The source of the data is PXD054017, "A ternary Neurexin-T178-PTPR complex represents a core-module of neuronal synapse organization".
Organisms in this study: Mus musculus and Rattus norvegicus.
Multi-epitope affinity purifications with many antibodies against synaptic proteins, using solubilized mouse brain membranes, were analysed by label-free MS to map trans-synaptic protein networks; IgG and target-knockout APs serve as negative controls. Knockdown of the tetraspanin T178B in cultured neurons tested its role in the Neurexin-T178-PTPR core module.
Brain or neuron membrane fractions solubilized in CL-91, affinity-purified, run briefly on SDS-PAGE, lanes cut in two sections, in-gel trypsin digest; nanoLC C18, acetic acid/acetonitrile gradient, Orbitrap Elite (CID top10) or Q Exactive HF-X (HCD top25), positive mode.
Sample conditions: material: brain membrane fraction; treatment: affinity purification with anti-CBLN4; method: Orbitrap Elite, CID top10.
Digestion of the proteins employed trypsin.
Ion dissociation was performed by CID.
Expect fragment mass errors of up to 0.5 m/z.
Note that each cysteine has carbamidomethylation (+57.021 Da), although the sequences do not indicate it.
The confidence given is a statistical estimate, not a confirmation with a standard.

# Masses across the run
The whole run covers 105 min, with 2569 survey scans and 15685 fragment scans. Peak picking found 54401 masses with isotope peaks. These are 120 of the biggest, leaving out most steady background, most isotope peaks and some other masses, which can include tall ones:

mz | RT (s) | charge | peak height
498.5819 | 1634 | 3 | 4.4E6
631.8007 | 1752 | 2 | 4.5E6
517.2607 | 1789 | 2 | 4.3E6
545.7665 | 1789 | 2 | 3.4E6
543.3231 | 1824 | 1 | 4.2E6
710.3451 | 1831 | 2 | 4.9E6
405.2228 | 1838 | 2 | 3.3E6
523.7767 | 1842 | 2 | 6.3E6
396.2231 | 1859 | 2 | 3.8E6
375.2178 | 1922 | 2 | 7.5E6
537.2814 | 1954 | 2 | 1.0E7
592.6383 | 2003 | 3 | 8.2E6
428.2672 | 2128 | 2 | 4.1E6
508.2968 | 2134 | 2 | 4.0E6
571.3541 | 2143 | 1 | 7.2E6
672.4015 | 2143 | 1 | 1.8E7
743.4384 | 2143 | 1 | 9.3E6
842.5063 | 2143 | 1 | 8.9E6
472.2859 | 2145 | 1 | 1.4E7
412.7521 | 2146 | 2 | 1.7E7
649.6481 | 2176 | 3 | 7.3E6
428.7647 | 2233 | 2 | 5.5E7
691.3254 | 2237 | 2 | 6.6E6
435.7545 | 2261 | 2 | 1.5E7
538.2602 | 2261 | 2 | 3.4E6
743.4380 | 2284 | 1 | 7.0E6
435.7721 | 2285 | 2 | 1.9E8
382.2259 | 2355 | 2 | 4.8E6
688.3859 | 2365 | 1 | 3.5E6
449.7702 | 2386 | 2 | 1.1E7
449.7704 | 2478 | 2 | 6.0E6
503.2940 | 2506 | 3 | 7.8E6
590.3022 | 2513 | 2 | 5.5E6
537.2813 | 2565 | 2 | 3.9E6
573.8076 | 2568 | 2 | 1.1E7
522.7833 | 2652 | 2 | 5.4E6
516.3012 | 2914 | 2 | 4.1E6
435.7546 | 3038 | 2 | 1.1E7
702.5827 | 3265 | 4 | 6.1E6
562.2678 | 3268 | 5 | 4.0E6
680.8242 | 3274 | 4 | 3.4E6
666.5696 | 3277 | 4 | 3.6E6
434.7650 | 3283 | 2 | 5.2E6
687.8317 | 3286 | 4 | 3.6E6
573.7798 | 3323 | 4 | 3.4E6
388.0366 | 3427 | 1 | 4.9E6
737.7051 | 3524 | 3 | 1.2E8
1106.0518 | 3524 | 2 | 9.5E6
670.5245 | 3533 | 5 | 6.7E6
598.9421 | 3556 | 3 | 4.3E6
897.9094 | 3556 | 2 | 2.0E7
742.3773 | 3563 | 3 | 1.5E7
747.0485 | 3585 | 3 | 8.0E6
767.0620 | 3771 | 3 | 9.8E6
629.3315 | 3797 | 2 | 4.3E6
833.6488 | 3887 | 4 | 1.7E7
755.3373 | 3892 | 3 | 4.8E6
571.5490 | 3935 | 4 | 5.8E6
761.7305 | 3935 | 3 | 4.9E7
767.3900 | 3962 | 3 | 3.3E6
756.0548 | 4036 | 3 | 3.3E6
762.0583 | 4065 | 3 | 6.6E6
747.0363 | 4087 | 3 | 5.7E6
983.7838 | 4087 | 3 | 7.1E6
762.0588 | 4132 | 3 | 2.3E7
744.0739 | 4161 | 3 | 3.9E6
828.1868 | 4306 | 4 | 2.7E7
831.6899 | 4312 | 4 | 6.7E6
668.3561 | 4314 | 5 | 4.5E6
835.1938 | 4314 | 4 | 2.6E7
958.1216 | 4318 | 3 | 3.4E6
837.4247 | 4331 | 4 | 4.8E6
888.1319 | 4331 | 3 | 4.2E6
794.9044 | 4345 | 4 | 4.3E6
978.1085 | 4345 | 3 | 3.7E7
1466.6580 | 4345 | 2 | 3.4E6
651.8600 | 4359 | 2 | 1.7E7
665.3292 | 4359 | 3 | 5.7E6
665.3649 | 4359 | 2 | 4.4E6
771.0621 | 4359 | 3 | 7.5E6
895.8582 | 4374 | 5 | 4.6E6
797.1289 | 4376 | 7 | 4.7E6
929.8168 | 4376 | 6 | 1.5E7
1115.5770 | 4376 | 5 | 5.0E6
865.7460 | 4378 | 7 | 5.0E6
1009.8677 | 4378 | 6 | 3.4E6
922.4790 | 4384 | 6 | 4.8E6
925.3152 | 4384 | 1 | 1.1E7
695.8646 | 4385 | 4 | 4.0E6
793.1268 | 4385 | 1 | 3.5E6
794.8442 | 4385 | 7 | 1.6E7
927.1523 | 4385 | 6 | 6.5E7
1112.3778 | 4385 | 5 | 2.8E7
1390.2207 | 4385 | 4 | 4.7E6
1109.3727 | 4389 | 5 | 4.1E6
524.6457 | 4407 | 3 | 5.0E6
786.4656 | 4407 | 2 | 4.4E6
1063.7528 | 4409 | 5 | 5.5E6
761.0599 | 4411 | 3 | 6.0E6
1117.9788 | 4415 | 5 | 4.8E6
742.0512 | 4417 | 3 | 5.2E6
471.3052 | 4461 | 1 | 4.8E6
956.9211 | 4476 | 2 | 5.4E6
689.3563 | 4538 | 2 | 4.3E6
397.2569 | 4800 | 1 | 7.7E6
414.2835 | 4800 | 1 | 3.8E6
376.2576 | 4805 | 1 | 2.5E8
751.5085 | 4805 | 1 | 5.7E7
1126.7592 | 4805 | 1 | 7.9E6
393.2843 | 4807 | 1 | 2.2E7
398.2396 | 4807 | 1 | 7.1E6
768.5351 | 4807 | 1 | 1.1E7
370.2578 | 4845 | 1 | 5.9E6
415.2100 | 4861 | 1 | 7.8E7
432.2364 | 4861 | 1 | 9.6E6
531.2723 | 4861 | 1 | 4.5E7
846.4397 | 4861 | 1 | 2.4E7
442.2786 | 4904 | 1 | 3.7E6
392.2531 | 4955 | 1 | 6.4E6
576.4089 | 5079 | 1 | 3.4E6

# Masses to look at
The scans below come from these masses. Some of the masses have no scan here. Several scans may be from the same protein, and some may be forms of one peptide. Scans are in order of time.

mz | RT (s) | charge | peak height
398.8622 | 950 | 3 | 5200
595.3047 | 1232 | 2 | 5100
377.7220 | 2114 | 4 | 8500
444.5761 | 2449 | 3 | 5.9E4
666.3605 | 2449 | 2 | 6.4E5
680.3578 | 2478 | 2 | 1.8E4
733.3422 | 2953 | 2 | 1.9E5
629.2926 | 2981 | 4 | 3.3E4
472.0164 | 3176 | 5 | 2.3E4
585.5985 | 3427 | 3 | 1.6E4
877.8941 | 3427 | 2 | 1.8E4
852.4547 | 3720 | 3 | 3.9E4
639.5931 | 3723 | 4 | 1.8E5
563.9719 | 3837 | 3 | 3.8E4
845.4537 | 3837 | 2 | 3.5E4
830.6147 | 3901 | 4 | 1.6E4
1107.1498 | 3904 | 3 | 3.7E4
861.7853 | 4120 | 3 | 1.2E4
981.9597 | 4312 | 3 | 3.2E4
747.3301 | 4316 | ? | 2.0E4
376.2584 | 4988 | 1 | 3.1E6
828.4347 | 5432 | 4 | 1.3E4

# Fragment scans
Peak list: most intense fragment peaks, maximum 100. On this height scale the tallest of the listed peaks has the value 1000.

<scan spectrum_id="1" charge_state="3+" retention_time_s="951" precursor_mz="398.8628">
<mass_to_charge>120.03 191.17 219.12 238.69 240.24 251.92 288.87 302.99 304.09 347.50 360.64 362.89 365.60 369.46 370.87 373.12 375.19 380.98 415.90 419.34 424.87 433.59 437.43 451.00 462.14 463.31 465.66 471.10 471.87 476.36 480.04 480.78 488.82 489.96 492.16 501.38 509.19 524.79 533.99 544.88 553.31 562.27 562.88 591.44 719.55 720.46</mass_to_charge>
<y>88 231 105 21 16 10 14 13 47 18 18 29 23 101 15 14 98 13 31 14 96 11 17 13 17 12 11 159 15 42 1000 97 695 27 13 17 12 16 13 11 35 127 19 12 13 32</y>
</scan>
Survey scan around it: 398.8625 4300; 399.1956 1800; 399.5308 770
Peptide matches:
1. AFQKEDTAER (99%)
From: Pro-MCH (Pmch, P56942)
Peak annotations:
304.09  y2
375.19  y3
476.36  y4
720.46  y6
424.87  y7++
488.82  y8++
562.27  y9++
219.12  b2
415.90  y7-H2O++
480.04  y8-H2O++
553.31  y9-H2O++
369.46  y9-H2O+++
191.17  a2
120.03  imm(F)

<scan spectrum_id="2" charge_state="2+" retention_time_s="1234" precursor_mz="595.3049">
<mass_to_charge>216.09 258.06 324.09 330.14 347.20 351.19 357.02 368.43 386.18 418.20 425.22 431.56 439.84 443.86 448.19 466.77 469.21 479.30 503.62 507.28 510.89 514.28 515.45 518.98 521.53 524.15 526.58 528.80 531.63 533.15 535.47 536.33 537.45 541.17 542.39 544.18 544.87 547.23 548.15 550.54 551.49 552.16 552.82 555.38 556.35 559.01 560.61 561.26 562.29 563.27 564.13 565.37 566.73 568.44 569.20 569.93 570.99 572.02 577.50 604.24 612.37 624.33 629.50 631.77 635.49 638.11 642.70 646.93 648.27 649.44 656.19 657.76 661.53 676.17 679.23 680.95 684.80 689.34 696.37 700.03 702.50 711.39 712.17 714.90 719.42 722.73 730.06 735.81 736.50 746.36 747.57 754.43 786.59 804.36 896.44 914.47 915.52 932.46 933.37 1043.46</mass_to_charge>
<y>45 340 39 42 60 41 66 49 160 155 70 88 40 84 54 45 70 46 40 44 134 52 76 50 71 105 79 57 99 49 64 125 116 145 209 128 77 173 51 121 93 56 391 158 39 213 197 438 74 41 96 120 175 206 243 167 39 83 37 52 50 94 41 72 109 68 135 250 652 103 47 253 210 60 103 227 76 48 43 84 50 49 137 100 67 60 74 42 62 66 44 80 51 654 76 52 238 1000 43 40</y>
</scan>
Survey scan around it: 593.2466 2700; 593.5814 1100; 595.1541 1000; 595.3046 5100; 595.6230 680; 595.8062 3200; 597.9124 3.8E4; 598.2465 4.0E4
Peptide matches:
1. TK[+27.9949]QGVTEAAEK (85%)
From: Beta-synuclein (Sncb, Q91ZZ3) (or a close relative)
Peak annotations:
347.20  y3
418.20  y4
547.23  y5
648.27  y6
804.36  y8
932.46  y9
258.06  b2
386.18  b3
542.39  b5
1043.46  b10
330.14  y3-NH3
425.22  b4-H2O
754.43  b7-H2O
896.44  b9-H2O
514.28  a5
548.15  y5 iso1
649.44  y6 iso1
933.37  y9 iso1

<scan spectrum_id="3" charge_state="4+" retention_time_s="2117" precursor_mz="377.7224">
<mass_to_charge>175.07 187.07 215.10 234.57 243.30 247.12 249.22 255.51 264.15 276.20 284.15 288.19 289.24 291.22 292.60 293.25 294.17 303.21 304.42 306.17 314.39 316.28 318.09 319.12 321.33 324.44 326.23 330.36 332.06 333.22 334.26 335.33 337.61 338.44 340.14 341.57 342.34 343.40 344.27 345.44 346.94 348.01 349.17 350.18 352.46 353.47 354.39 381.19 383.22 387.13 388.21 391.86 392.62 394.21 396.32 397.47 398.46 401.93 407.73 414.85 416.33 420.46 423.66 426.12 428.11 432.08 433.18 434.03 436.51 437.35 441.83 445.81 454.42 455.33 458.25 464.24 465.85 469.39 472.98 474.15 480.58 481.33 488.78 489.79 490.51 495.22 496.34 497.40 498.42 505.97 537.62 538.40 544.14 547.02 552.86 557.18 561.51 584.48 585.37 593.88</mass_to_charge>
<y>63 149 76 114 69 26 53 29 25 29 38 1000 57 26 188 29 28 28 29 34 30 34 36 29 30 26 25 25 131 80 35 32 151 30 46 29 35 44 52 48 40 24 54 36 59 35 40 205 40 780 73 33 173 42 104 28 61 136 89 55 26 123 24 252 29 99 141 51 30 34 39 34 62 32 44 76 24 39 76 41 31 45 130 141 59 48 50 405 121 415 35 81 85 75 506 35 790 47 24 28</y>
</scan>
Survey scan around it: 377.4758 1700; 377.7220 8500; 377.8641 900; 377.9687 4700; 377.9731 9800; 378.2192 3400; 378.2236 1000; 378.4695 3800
Peptide matches:
1. SISVPGTRSHVVLR (90%)
From: Collagen alpha-1(XX) chain (Col20a1, A6KM63, Rattus norvegicus)
Peak annotations:
175.07  y1
288.19  y2
387.13  y3 or b4
407.73  y11+++ or b12+++
561.51  y10++ or b11++

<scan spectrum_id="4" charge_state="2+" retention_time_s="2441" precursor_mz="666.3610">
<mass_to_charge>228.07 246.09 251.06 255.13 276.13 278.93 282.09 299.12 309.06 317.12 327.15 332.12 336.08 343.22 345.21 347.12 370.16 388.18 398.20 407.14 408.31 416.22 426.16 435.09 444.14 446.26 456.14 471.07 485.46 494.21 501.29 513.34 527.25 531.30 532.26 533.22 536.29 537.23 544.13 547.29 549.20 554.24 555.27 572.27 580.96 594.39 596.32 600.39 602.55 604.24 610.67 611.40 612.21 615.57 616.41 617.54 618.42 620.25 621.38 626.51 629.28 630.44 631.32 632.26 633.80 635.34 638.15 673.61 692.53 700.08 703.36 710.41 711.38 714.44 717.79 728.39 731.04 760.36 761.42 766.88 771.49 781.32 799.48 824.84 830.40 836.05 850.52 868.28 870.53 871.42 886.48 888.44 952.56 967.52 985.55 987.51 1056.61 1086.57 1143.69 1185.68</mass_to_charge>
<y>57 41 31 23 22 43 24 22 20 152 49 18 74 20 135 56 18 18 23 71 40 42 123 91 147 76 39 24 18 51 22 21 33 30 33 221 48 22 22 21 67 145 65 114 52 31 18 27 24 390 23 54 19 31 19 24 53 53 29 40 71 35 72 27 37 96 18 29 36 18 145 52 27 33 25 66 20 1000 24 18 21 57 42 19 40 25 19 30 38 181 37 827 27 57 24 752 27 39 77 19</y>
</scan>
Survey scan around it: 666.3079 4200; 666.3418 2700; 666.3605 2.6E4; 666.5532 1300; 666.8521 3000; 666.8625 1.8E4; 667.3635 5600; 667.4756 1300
Peptide matches:
1. TSGVVQGVASVAEK (99%)
From: Beta-synuclein (Sncb, Q91ZZ3)
Peak annotations:
276.13  y2
347.12  y3
446.26  y4
533.22  y5
604.24  y6
703.36  y7
760.36  y8
888.44  y9
987.51  y10
1086.57  y11
1143.69  y12
246.09  b3
345.21  b4
444.14  b5
572.27  b6
629.28  b7
728.39  b8
799.48  b9
886.48  b10
985.55  b11
1056.61  b12
1185.68  b13
870.53  y9-H2O
871.42  y9-NH3
228.07  b3-H2O
327.15  b4-H2O
426.16  b5-H2O
554.24  b6-H2O
710.41  b8-H2O
781.32  b9-H2O
967.52  b11-H2O
317.12  a4
416.22  a5
630.44  b7 iso1
761.42  y8 iso1

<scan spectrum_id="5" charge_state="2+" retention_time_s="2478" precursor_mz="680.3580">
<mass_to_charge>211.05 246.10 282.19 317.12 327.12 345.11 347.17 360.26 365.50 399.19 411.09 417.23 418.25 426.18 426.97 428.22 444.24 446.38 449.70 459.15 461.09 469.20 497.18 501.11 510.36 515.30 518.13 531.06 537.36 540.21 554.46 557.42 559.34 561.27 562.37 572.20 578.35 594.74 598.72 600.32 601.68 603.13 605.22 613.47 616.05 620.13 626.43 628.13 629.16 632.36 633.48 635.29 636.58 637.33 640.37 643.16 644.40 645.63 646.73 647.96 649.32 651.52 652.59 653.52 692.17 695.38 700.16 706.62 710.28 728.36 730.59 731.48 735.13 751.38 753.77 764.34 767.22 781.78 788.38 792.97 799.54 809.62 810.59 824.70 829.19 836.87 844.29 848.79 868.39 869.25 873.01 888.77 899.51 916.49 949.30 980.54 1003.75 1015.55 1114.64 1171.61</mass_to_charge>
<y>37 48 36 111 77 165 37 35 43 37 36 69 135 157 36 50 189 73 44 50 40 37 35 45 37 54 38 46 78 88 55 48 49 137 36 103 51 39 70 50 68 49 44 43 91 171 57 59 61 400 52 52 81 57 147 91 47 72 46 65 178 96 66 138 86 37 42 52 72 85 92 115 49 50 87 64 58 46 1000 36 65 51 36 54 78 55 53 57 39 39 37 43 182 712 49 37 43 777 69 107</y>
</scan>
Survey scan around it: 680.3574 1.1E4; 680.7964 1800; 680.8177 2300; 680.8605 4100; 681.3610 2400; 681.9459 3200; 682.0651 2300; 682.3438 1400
Against scan 4, this peptide measures about 27.99 Da heavier. Recurring here: scan 4's b3, b4, b5, b6, b8, b9, y3 and y4. Moved by the same mass: scan 4's y5 to 561.27, y6 to 632.36, y7 to 731.48, y8 to 788.38, y9 to 916.49.
Peptide matches:
1. TSGVVQGVAS[+27.9949]VAEK (90%)
From: Beta-synuclein (Sncb, Q91ZZ3)
Peak annotations:
347.17  y3
446.38  y4
561.27  y5
632.36  y6
731.48  y7
788.38  y8
916.49  y9
1015.55  y10
1114.64  y11
1171.61  y12
246.10  b3
345.11  b4
444.24  b5
572.20  b6
728.36  b8
799.54  b9
428.22  y4-H2O
899.51  y9-NH3
327.12  b4-H2O
426.18  b5-H2O
710.28  b8-H2O
317.12  a4
562.37  y5 iso1
633.48  y6 iso1

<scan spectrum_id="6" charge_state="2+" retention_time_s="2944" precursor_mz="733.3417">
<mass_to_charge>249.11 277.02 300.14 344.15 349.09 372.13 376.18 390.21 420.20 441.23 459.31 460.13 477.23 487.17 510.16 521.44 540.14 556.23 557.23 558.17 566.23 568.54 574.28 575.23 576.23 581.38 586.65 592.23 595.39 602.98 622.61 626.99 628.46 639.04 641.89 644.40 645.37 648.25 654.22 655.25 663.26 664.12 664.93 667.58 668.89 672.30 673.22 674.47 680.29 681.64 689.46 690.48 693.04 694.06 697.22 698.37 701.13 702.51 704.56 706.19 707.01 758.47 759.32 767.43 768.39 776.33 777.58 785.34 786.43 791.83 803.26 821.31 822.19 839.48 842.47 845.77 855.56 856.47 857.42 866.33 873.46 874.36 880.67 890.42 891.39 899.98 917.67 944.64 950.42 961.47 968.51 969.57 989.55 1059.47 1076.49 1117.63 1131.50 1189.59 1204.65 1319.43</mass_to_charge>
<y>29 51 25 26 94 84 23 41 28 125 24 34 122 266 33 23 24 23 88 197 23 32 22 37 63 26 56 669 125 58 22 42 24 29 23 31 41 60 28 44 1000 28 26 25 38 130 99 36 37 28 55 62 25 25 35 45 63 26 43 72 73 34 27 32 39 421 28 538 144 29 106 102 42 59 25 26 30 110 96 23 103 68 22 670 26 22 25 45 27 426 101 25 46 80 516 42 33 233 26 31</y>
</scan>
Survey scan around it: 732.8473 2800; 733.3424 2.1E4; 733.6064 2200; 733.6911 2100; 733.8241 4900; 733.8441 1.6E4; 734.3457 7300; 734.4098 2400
Peptide matches: none found

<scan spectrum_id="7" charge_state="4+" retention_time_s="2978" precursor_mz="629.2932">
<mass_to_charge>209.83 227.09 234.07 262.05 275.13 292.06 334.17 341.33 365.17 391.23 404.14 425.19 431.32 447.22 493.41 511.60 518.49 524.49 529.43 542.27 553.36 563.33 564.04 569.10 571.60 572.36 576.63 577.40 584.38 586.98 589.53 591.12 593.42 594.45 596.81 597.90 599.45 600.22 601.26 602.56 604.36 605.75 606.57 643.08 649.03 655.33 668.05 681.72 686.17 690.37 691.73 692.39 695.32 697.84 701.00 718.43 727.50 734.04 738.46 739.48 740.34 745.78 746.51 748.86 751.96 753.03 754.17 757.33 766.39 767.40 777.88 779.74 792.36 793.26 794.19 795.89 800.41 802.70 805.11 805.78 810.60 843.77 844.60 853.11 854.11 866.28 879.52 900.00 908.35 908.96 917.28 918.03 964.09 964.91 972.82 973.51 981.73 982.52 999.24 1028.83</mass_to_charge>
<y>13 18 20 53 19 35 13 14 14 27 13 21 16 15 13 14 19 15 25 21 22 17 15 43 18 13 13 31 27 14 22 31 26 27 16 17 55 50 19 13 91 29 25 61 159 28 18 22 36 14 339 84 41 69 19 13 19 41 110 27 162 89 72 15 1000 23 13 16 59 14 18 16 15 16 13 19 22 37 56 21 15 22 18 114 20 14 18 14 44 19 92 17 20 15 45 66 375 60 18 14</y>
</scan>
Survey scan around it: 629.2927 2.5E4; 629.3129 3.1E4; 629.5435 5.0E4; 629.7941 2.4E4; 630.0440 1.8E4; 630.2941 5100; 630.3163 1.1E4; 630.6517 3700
Peptide matches:
1. TCYQEQTQSHVSWLCSKPFK (99%)
From: Neurexophilin-1 (Nxph1, Q61200)
Peak annotations:
391.23  y3
766.39  y6
738.46  y12++
802.70  y13++
853.11  y14++
917.28  y15++
981.73  y16++
751.96  y18+++
262.05  b2
425.19  b3
553.36  b4
745.78  y18-H2O+++
649.03  y16-H2O+++ or y16-NH3+++
691.73  y17-H2O+++ or y17-NH3+++
767.40  y6 iso1

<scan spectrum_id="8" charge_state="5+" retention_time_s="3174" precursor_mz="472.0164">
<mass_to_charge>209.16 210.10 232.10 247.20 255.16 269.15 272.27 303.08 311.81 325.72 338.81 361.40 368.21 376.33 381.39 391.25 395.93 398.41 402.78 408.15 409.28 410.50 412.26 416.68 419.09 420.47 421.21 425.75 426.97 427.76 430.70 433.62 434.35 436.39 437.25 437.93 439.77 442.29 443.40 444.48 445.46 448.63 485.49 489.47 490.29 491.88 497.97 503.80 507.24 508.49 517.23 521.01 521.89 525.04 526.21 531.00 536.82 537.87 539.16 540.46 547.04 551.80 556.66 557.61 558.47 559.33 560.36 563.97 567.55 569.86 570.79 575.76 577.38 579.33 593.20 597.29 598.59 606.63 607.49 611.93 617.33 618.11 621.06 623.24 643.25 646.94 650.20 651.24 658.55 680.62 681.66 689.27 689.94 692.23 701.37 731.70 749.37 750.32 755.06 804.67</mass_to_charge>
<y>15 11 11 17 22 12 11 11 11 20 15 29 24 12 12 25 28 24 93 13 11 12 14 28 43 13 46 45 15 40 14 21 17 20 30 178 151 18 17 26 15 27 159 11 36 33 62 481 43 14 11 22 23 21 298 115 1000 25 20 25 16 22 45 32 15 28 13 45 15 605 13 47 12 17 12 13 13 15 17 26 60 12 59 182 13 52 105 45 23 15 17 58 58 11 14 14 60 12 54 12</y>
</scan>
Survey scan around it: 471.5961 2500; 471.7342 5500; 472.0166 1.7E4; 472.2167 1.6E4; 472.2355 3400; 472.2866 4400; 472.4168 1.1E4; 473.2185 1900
Peptide matches:
1. GDVFT[-18.0106]CSVMHEALHNHYTQK (40%)
2. GDVFTCS[-18.0106]VMHEALHNHYTQK (40%)
Peak annotations (first sequence):
539.16  y4
503.80  y12+++
536.82  y13+++
419.09  b4
749.37  b7
623.24  b11++
650.20  b12-H2O++ or b12-NH3++
750.32  b7 iso1

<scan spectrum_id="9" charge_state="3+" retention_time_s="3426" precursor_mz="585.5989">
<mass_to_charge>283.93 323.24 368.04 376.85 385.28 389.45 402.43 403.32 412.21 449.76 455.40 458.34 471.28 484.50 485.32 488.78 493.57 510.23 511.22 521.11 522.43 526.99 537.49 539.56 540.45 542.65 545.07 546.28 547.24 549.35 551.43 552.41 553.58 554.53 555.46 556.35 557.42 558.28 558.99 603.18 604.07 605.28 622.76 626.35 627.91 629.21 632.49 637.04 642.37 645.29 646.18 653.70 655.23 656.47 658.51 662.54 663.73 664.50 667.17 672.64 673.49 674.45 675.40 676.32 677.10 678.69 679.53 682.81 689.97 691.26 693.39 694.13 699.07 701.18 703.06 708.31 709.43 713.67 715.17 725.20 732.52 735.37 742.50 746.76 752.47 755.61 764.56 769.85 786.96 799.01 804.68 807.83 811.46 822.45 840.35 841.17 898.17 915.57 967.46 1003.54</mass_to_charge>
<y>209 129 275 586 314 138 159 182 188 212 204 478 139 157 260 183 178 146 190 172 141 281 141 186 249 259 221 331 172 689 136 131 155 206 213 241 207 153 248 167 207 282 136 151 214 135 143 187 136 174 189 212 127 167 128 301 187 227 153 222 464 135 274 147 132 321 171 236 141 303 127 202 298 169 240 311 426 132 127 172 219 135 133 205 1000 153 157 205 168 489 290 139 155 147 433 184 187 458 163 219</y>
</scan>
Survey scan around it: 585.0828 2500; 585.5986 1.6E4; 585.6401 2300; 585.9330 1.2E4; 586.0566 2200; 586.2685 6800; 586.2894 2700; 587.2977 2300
Peptide matches:
1. ASSSVNYMYWYQQK (99%)
From: Immunoglobulin kappa variable 4-50 (Igkv4-50, A0A0B4J1J0)
Peak annotations:
403.32  y3
752.47  y5
376.85  y5++
915.57  y6
458.34  y6++
662.54  y9++
755.61  y11++
799.01  y12++
546.28  b6
709.43  b7
840.35  b8
1003.54  b9
385.28  y3-H2O
549.35  y4-NH3
841.17  b8 iso1

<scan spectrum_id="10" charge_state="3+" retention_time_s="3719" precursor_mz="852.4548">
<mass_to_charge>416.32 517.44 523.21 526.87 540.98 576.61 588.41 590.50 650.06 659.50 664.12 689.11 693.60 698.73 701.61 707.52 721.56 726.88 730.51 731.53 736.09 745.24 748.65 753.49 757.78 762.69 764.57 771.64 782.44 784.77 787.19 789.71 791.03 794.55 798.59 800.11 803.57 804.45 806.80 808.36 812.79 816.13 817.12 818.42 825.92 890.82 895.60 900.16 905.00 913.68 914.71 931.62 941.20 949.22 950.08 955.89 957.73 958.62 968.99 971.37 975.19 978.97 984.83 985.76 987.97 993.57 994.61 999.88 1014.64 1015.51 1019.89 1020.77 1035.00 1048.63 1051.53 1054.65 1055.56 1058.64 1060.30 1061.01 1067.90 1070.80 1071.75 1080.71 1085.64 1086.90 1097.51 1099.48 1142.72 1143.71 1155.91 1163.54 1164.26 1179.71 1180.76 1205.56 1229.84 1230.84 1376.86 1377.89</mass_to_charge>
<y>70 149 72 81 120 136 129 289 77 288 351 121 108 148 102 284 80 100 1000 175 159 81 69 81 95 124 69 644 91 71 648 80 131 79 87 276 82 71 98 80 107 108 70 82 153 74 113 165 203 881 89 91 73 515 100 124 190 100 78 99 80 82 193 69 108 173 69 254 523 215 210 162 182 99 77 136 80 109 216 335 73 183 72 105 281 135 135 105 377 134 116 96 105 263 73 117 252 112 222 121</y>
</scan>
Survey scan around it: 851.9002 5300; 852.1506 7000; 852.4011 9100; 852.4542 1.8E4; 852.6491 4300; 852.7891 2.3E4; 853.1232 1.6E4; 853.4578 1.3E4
Peptide matches:
1. TKEQASHLGGAVFSGAGNIAAATGLVK (99%)
From: Beta-synuclein (Sncb, Q91ZZ3)
Peak annotations:
416.32  y4
517.44  y5
588.41  y6
659.50  y7
730.51  y8
957.73  y10
1014.64  y11
1085.64  y12
1142.72  y13
1229.84  y14
1376.86  y15
689.11  y15++
999.88  y22++
782.44  b7
895.60  b8
1080.71  b11
540.98  b11++
1179.71  b12
590.50  b12++
664.12  b13++
707.52  b14++
736.09  b15++
771.64  b16++
800.11  b17++
913.68  b19++
949.22  b20++
984.83  b21++
1070.80  b23++
1155.91  b25++
1099.48  y24++ or b24++
731.53  y8 iso1
958.62  y10 iso1
1015.51  y11 iso1
1143.71  y13 iso1
1180.76  b12 iso1
1230.84  y14 iso1
1377.89  y15 iso1

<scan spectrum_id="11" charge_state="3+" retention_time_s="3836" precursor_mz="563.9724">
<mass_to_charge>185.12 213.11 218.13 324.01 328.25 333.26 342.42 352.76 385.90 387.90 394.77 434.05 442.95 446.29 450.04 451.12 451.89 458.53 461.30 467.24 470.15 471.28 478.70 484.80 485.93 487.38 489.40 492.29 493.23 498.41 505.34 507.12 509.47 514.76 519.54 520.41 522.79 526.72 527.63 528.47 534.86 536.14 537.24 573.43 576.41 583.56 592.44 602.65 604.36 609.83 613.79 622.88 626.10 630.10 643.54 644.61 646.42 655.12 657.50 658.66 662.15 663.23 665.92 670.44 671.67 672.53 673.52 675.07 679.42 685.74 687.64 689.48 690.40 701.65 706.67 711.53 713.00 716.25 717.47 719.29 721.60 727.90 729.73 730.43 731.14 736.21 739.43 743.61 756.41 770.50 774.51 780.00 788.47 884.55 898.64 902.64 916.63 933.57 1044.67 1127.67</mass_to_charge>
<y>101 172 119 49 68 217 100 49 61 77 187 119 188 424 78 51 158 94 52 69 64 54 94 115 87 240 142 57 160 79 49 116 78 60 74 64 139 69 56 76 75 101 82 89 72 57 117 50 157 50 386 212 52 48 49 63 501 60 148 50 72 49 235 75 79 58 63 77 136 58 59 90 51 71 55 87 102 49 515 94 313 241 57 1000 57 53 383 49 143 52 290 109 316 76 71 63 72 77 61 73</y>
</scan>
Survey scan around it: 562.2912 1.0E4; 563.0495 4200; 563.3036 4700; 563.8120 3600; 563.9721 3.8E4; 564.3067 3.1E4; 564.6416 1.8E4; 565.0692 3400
Peptide matches:
1. IVEFDLAQQTVIDAK (99%)
From: Neurexophilin-1 (Nxph1, Q61200)
Peak annotations:
218.13  y2
333.26  y3
446.29  y4
646.42  y6
774.51  y7
387.90  y7++
902.64  y8
451.89  y8++
487.38  y9++
675.07  y12++
739.43  y13++
213.11  b2
489.40  b4
604.36  b5
717.47  b6
788.47  b7
394.77  b7++
916.63  b8
1044.67  b9
522.79  b9++
573.43  b10++
622.88  b11++
679.42  b12++
884.55  y8-H2O
442.95  y8-H2O++
592.44  y11-H2O++
665.92  y12-H2O++
730.43  y13-H2O++
780.00  y14-H2O++
770.50  b7-H2O
1127.67  b10-H2O
613.79  b11-H2O++
727.90  b13-H2O++
689.48  a6

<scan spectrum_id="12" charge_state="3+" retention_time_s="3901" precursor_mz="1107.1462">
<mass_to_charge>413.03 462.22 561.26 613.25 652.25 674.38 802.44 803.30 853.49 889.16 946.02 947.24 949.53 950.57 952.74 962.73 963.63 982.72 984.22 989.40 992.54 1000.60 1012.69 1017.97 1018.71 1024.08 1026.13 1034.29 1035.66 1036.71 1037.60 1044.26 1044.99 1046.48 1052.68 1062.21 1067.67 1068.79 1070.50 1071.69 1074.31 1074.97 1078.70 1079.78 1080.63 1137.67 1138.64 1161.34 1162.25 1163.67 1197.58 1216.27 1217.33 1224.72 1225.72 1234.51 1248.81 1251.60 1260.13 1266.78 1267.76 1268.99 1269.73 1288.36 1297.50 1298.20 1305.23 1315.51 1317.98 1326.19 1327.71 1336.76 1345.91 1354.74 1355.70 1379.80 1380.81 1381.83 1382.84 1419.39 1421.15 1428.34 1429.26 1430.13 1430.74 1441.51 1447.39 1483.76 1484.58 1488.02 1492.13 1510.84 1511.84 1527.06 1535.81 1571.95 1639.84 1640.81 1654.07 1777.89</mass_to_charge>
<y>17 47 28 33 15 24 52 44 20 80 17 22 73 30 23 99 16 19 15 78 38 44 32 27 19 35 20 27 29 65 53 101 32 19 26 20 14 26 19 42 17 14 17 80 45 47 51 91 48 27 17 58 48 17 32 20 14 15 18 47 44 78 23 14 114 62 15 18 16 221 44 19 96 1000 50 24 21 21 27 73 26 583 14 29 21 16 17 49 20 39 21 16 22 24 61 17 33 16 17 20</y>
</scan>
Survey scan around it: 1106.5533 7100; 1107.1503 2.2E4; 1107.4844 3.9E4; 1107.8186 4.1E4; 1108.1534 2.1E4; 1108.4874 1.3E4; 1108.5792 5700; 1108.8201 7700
Peptide matches:
1. YSSQFGGGSQYAYFHEEDETSFQLVDTAR (99%)
From: Eukaryotic translation initiation factor 3 subunit D (Eif3d, O70194)
Peak annotations:
462.22  y4
561.26  y5
674.38  y6
802.44  y7
949.53  y8
1036.71  y9
1137.67  y10
1266.78  y11
1381.83  y12
1639.84  y14
889.16  y15++
962.73  y16++
1044.26  y17++
1079.78  y18++
1161.34  y19++
1297.50  y22++
613.25  b5
1345.91  y24-NH3++
950.57  y8 iso1
1037.60  y9 iso1
1267.76  y11 iso1
1640.81  y14 iso1

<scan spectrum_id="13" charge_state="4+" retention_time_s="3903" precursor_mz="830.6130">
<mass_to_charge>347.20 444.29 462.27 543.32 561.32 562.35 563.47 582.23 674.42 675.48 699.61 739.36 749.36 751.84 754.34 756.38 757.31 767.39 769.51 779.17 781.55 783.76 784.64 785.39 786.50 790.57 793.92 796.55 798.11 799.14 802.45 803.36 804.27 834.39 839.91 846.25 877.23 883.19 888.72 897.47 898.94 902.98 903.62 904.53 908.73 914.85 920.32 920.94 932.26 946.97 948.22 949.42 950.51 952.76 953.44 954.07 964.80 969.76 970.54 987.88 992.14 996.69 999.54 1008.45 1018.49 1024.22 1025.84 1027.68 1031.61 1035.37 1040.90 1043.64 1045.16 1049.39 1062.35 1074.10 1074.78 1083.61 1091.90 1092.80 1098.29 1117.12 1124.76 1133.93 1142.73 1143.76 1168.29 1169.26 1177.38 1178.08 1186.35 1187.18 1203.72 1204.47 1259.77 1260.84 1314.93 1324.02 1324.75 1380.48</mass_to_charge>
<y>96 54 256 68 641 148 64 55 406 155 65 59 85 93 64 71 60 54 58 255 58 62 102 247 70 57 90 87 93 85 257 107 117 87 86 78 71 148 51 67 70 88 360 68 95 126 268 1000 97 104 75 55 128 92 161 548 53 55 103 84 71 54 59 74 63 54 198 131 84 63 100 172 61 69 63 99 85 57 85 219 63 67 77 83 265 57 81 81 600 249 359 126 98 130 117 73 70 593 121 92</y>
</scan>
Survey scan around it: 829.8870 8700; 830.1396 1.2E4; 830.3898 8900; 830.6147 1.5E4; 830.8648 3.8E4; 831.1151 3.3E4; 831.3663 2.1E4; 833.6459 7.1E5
Same neutral mass as scan 12, at another charge and at about the same time. The peaks in common include that scan's y4, y5, y6 and y7.
Peptide matches:
1. YSSQFGGGSQYAYFHEEDETSFQLVDTAR (99%)
From: Eukaryotic translation initiation factor 3 subunit D (Eif3d, O70194)
Peak annotations:
347.20  y3
462.27  y4
561.32  y5
674.42  y6
802.45  y7
999.54  b10
1027.68  b18++
1091.90  b19++
1142.73  b20++
1186.35  b21++
1324.02  b23++
1380.48  b24++
444.29  y4-H2O
543.32  y5-H2O
785.39  y7-NH3
767.39  b8-NH3
1177.38  b21-H2O++ or b21-NH3++
1259.77  b22++ or y21-H2O++
562.35  y5 iso1
675.48  y6 iso1
786.50  y7-NH3 iso1
803.36  y7 iso1

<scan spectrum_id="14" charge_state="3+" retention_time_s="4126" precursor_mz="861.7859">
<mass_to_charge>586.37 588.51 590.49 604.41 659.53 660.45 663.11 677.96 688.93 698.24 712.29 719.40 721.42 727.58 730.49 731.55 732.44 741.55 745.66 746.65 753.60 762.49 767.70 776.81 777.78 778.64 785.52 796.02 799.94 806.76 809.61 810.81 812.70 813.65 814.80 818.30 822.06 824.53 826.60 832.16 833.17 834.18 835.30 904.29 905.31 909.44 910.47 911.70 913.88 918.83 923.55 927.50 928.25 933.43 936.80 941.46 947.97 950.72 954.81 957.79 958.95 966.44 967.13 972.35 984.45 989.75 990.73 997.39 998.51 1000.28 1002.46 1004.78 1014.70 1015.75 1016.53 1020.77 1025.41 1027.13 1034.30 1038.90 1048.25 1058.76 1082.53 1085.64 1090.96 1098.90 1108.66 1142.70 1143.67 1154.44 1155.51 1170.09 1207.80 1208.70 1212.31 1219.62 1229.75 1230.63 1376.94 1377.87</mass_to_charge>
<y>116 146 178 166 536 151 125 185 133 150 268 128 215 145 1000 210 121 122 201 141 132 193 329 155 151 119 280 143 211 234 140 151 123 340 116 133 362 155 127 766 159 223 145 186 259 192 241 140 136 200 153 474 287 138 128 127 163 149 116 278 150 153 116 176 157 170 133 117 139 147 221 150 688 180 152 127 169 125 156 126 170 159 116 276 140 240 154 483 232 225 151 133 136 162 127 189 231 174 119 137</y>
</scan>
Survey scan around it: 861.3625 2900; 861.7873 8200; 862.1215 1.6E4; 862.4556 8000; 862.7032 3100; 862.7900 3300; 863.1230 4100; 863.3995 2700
Peptide matches:
1. [+27.9949]-TKEQASHLGGAVFSGAGNIAAATGLVK (40%)
2. TK[+27.9949]EQASHLGGAVFSGAGNIAAATGLVK (25%)
3. T[+27.9949]KEQASHLGGAVFSGAGNIAAATGLVK (10%)
From: Beta-synuclein (Sncb, Q91ZZ3), if the peptide is right
Peak annotations (first sequence):
588.51  y6
659.53  y7
730.49  y8
1014.70  y11
1085.64  y12
1142.70  y13
1229.75  y14
688.93  y15++
586.37  b5
923.55  b8
1108.66  b11
677.96  b13++
721.42  b14++
785.52  b16++
927.50  b19++
998.51  b21++
1034.30  b22++
826.60  y9-NH3
822.06  y19-H2O++
660.45  y7 iso1
731.55  y8 iso1
1015.75  y11 iso1
1143.67  y13 iso1
1230.63  y14 iso1

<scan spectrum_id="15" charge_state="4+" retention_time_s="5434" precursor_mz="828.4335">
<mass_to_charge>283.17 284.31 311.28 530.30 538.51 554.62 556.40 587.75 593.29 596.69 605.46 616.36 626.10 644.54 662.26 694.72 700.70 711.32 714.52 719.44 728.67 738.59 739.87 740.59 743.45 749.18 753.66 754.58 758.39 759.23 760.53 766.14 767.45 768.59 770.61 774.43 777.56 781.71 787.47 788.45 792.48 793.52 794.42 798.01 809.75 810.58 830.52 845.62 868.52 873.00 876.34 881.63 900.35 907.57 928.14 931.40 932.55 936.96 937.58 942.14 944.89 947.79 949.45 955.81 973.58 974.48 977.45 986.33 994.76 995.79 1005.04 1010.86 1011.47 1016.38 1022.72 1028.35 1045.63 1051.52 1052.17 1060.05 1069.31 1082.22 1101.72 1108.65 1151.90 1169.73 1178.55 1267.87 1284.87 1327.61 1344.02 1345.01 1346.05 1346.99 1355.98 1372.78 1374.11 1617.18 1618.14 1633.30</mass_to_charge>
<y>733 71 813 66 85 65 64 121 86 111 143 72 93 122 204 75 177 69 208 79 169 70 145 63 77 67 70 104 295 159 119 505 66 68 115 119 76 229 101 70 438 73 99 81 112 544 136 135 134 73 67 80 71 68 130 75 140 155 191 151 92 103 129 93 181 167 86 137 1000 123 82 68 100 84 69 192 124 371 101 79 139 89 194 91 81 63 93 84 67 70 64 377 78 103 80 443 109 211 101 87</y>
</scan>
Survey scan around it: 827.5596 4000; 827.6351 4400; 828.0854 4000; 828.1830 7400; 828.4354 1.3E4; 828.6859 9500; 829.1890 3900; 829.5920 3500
Peptide matches: unidentified

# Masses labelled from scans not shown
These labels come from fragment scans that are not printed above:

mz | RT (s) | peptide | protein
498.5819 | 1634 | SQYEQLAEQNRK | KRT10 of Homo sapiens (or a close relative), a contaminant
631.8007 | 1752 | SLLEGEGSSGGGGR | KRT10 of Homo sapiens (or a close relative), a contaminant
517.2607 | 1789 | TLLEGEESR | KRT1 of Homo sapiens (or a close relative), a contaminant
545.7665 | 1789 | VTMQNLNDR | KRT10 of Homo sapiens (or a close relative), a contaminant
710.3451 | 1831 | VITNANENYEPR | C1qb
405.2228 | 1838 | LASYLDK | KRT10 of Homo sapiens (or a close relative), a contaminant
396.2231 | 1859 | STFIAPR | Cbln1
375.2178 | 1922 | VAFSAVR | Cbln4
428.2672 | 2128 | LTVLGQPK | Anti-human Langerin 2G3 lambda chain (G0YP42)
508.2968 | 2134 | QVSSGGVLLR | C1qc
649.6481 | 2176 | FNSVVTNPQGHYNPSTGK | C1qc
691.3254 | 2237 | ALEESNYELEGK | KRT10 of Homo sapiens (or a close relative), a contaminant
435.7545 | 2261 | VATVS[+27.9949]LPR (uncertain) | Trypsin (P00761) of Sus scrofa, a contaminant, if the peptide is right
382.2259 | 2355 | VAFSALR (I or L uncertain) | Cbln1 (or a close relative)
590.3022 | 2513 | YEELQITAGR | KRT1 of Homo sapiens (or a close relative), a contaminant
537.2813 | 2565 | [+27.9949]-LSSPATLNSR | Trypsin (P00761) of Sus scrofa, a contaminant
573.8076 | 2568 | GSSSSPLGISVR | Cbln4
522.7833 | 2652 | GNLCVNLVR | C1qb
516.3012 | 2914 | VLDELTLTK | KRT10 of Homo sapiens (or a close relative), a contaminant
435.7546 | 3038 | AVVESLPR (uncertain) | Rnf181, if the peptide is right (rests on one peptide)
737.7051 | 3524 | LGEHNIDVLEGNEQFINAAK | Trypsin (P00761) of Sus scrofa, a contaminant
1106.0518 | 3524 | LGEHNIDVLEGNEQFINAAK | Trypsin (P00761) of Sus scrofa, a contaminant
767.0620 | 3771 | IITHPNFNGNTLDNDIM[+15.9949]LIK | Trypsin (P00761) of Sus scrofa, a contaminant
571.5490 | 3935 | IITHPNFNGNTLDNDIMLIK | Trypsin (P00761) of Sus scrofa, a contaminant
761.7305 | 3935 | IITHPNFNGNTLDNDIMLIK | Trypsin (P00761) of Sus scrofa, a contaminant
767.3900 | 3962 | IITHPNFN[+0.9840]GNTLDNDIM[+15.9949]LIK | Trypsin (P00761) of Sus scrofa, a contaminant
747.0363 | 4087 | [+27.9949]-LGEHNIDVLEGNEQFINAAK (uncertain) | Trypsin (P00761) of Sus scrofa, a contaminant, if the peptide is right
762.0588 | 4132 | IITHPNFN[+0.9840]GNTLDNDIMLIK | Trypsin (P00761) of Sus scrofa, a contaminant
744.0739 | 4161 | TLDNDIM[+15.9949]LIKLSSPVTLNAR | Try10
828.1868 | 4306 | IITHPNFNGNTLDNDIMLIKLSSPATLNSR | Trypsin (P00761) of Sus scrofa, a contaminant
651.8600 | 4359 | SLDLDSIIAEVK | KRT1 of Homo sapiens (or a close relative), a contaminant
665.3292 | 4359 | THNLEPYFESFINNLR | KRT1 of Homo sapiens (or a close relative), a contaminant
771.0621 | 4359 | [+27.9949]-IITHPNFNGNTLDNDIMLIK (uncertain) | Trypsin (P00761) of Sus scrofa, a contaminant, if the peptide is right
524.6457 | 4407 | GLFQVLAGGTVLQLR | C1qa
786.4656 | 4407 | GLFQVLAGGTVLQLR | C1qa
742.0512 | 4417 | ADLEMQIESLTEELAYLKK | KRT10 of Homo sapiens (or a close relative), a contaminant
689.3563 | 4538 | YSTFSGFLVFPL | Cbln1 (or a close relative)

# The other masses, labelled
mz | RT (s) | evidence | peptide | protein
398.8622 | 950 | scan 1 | AFQKEDTAER | Pmch
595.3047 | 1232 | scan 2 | TK[+27.9949]QGVTEAAEK | Sncb (or a close relative)
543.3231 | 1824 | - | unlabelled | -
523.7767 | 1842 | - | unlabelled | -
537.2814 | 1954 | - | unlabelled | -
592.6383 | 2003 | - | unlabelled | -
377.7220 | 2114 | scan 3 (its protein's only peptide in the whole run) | SISVPGTRSHVVLR | Col20a1 (rests on one peptide)
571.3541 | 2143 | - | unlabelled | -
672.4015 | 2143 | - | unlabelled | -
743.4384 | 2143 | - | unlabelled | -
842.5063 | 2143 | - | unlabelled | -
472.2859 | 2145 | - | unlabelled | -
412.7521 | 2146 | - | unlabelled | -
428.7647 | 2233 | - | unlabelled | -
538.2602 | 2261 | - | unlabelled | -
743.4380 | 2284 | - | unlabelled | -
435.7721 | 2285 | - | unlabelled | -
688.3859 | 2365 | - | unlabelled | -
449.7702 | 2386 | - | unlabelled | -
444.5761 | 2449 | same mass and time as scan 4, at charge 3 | TSGVVQGVASVAEK | Sncb
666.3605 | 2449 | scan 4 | TSGVVQGVASVAEK | Sncb
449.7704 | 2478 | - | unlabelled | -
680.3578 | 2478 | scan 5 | TSGVVQGVAS[+27.9949]VAEK | Sncb
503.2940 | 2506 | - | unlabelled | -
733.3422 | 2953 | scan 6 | unlabelled | -
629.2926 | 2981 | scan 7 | TCYQEQTQSHVSWLCSKPFK | Nxph1
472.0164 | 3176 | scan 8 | GDVFT[-18.0106]CSVMHEALHNHYTQK (only a guess) | -
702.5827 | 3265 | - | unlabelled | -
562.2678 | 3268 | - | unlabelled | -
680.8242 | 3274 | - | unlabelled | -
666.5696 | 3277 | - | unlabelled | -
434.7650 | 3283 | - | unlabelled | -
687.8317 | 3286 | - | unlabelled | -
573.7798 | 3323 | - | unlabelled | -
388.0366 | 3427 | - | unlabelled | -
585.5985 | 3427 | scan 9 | ASSSVNYMYWYQQK | Igkv4-50
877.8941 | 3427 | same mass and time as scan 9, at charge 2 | ASSSVNYMYWYQQK | Igkv4-50
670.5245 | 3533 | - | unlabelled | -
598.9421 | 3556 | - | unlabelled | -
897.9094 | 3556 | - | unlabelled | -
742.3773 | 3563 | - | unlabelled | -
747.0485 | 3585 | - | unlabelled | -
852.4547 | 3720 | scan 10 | TKEQASHLGGAVFSGAGNIAAATGLVK | Sncb
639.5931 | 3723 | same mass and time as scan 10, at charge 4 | TKEQASHLGGAVFSGAGNIAAATGLVK | Sncb
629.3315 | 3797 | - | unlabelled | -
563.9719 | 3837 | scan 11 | IVEFDLAQQTVIDAK | Nxph1
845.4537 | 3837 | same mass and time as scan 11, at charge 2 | IVEFDLAQQTVIDAK | Nxph1
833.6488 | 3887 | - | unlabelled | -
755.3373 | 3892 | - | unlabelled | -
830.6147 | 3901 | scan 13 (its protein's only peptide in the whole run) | YSSQFGGGSQYAYFHEEDETSFQLVDTAR | Eif3d (rests on one peptide)
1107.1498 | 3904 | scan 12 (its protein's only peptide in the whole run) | YSSQFGGGSQYAYFHEEDETSFQLVDTAR | Eif3d (rests on one peptide)
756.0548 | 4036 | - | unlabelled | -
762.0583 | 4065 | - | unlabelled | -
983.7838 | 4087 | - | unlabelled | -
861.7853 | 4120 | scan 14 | [+27.9949]-TKEQASHLGGAVFSGAGNIAAATGLVK (only a guess) | Sncb, if the peptide is right
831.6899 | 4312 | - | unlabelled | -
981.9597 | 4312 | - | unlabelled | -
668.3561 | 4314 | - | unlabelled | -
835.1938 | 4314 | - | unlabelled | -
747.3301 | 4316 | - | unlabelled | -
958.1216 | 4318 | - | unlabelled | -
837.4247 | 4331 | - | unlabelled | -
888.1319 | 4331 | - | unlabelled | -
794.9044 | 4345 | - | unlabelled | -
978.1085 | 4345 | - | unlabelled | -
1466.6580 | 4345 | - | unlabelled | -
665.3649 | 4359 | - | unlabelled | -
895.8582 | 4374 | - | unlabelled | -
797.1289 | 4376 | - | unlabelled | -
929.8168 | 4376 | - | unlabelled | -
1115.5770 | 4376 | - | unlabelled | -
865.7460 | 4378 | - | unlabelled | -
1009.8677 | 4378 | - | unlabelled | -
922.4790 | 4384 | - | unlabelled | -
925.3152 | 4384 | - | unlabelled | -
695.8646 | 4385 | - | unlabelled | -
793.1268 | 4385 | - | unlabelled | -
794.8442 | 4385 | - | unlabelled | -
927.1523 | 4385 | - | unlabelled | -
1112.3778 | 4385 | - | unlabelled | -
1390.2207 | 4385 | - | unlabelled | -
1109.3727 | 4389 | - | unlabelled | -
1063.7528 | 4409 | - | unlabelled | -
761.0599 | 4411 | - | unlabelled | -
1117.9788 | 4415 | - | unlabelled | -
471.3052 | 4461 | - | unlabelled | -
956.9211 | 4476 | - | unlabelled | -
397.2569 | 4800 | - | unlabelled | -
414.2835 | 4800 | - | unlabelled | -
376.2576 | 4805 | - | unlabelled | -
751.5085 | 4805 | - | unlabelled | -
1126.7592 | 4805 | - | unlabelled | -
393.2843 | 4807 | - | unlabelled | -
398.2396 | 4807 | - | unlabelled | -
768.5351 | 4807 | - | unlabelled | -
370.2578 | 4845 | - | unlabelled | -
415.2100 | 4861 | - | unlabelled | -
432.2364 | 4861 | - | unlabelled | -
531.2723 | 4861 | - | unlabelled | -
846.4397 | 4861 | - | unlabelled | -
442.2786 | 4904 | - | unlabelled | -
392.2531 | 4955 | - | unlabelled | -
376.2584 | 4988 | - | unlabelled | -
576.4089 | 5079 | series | likely an ethoxylated polymer, in a series 44.026 Da apart in neutral mass | -
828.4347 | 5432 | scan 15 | unlabelled | -

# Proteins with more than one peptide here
- Scans 2, 4, 5 and 10: 3 peptides of Beta-synuclein (Sncb, Q91ZZ3). These scans cover residues 22-32 and 44-84 of its 133 residues. 1 of the peptides could also come from a close relative. Scan 14 may belong here too.
- Scans 7 and 11: 2 peptides of Neurexophilin-1 (Nxph1, Q61200). These scans cover residues 173-187 and 217-236 of its 271 residues.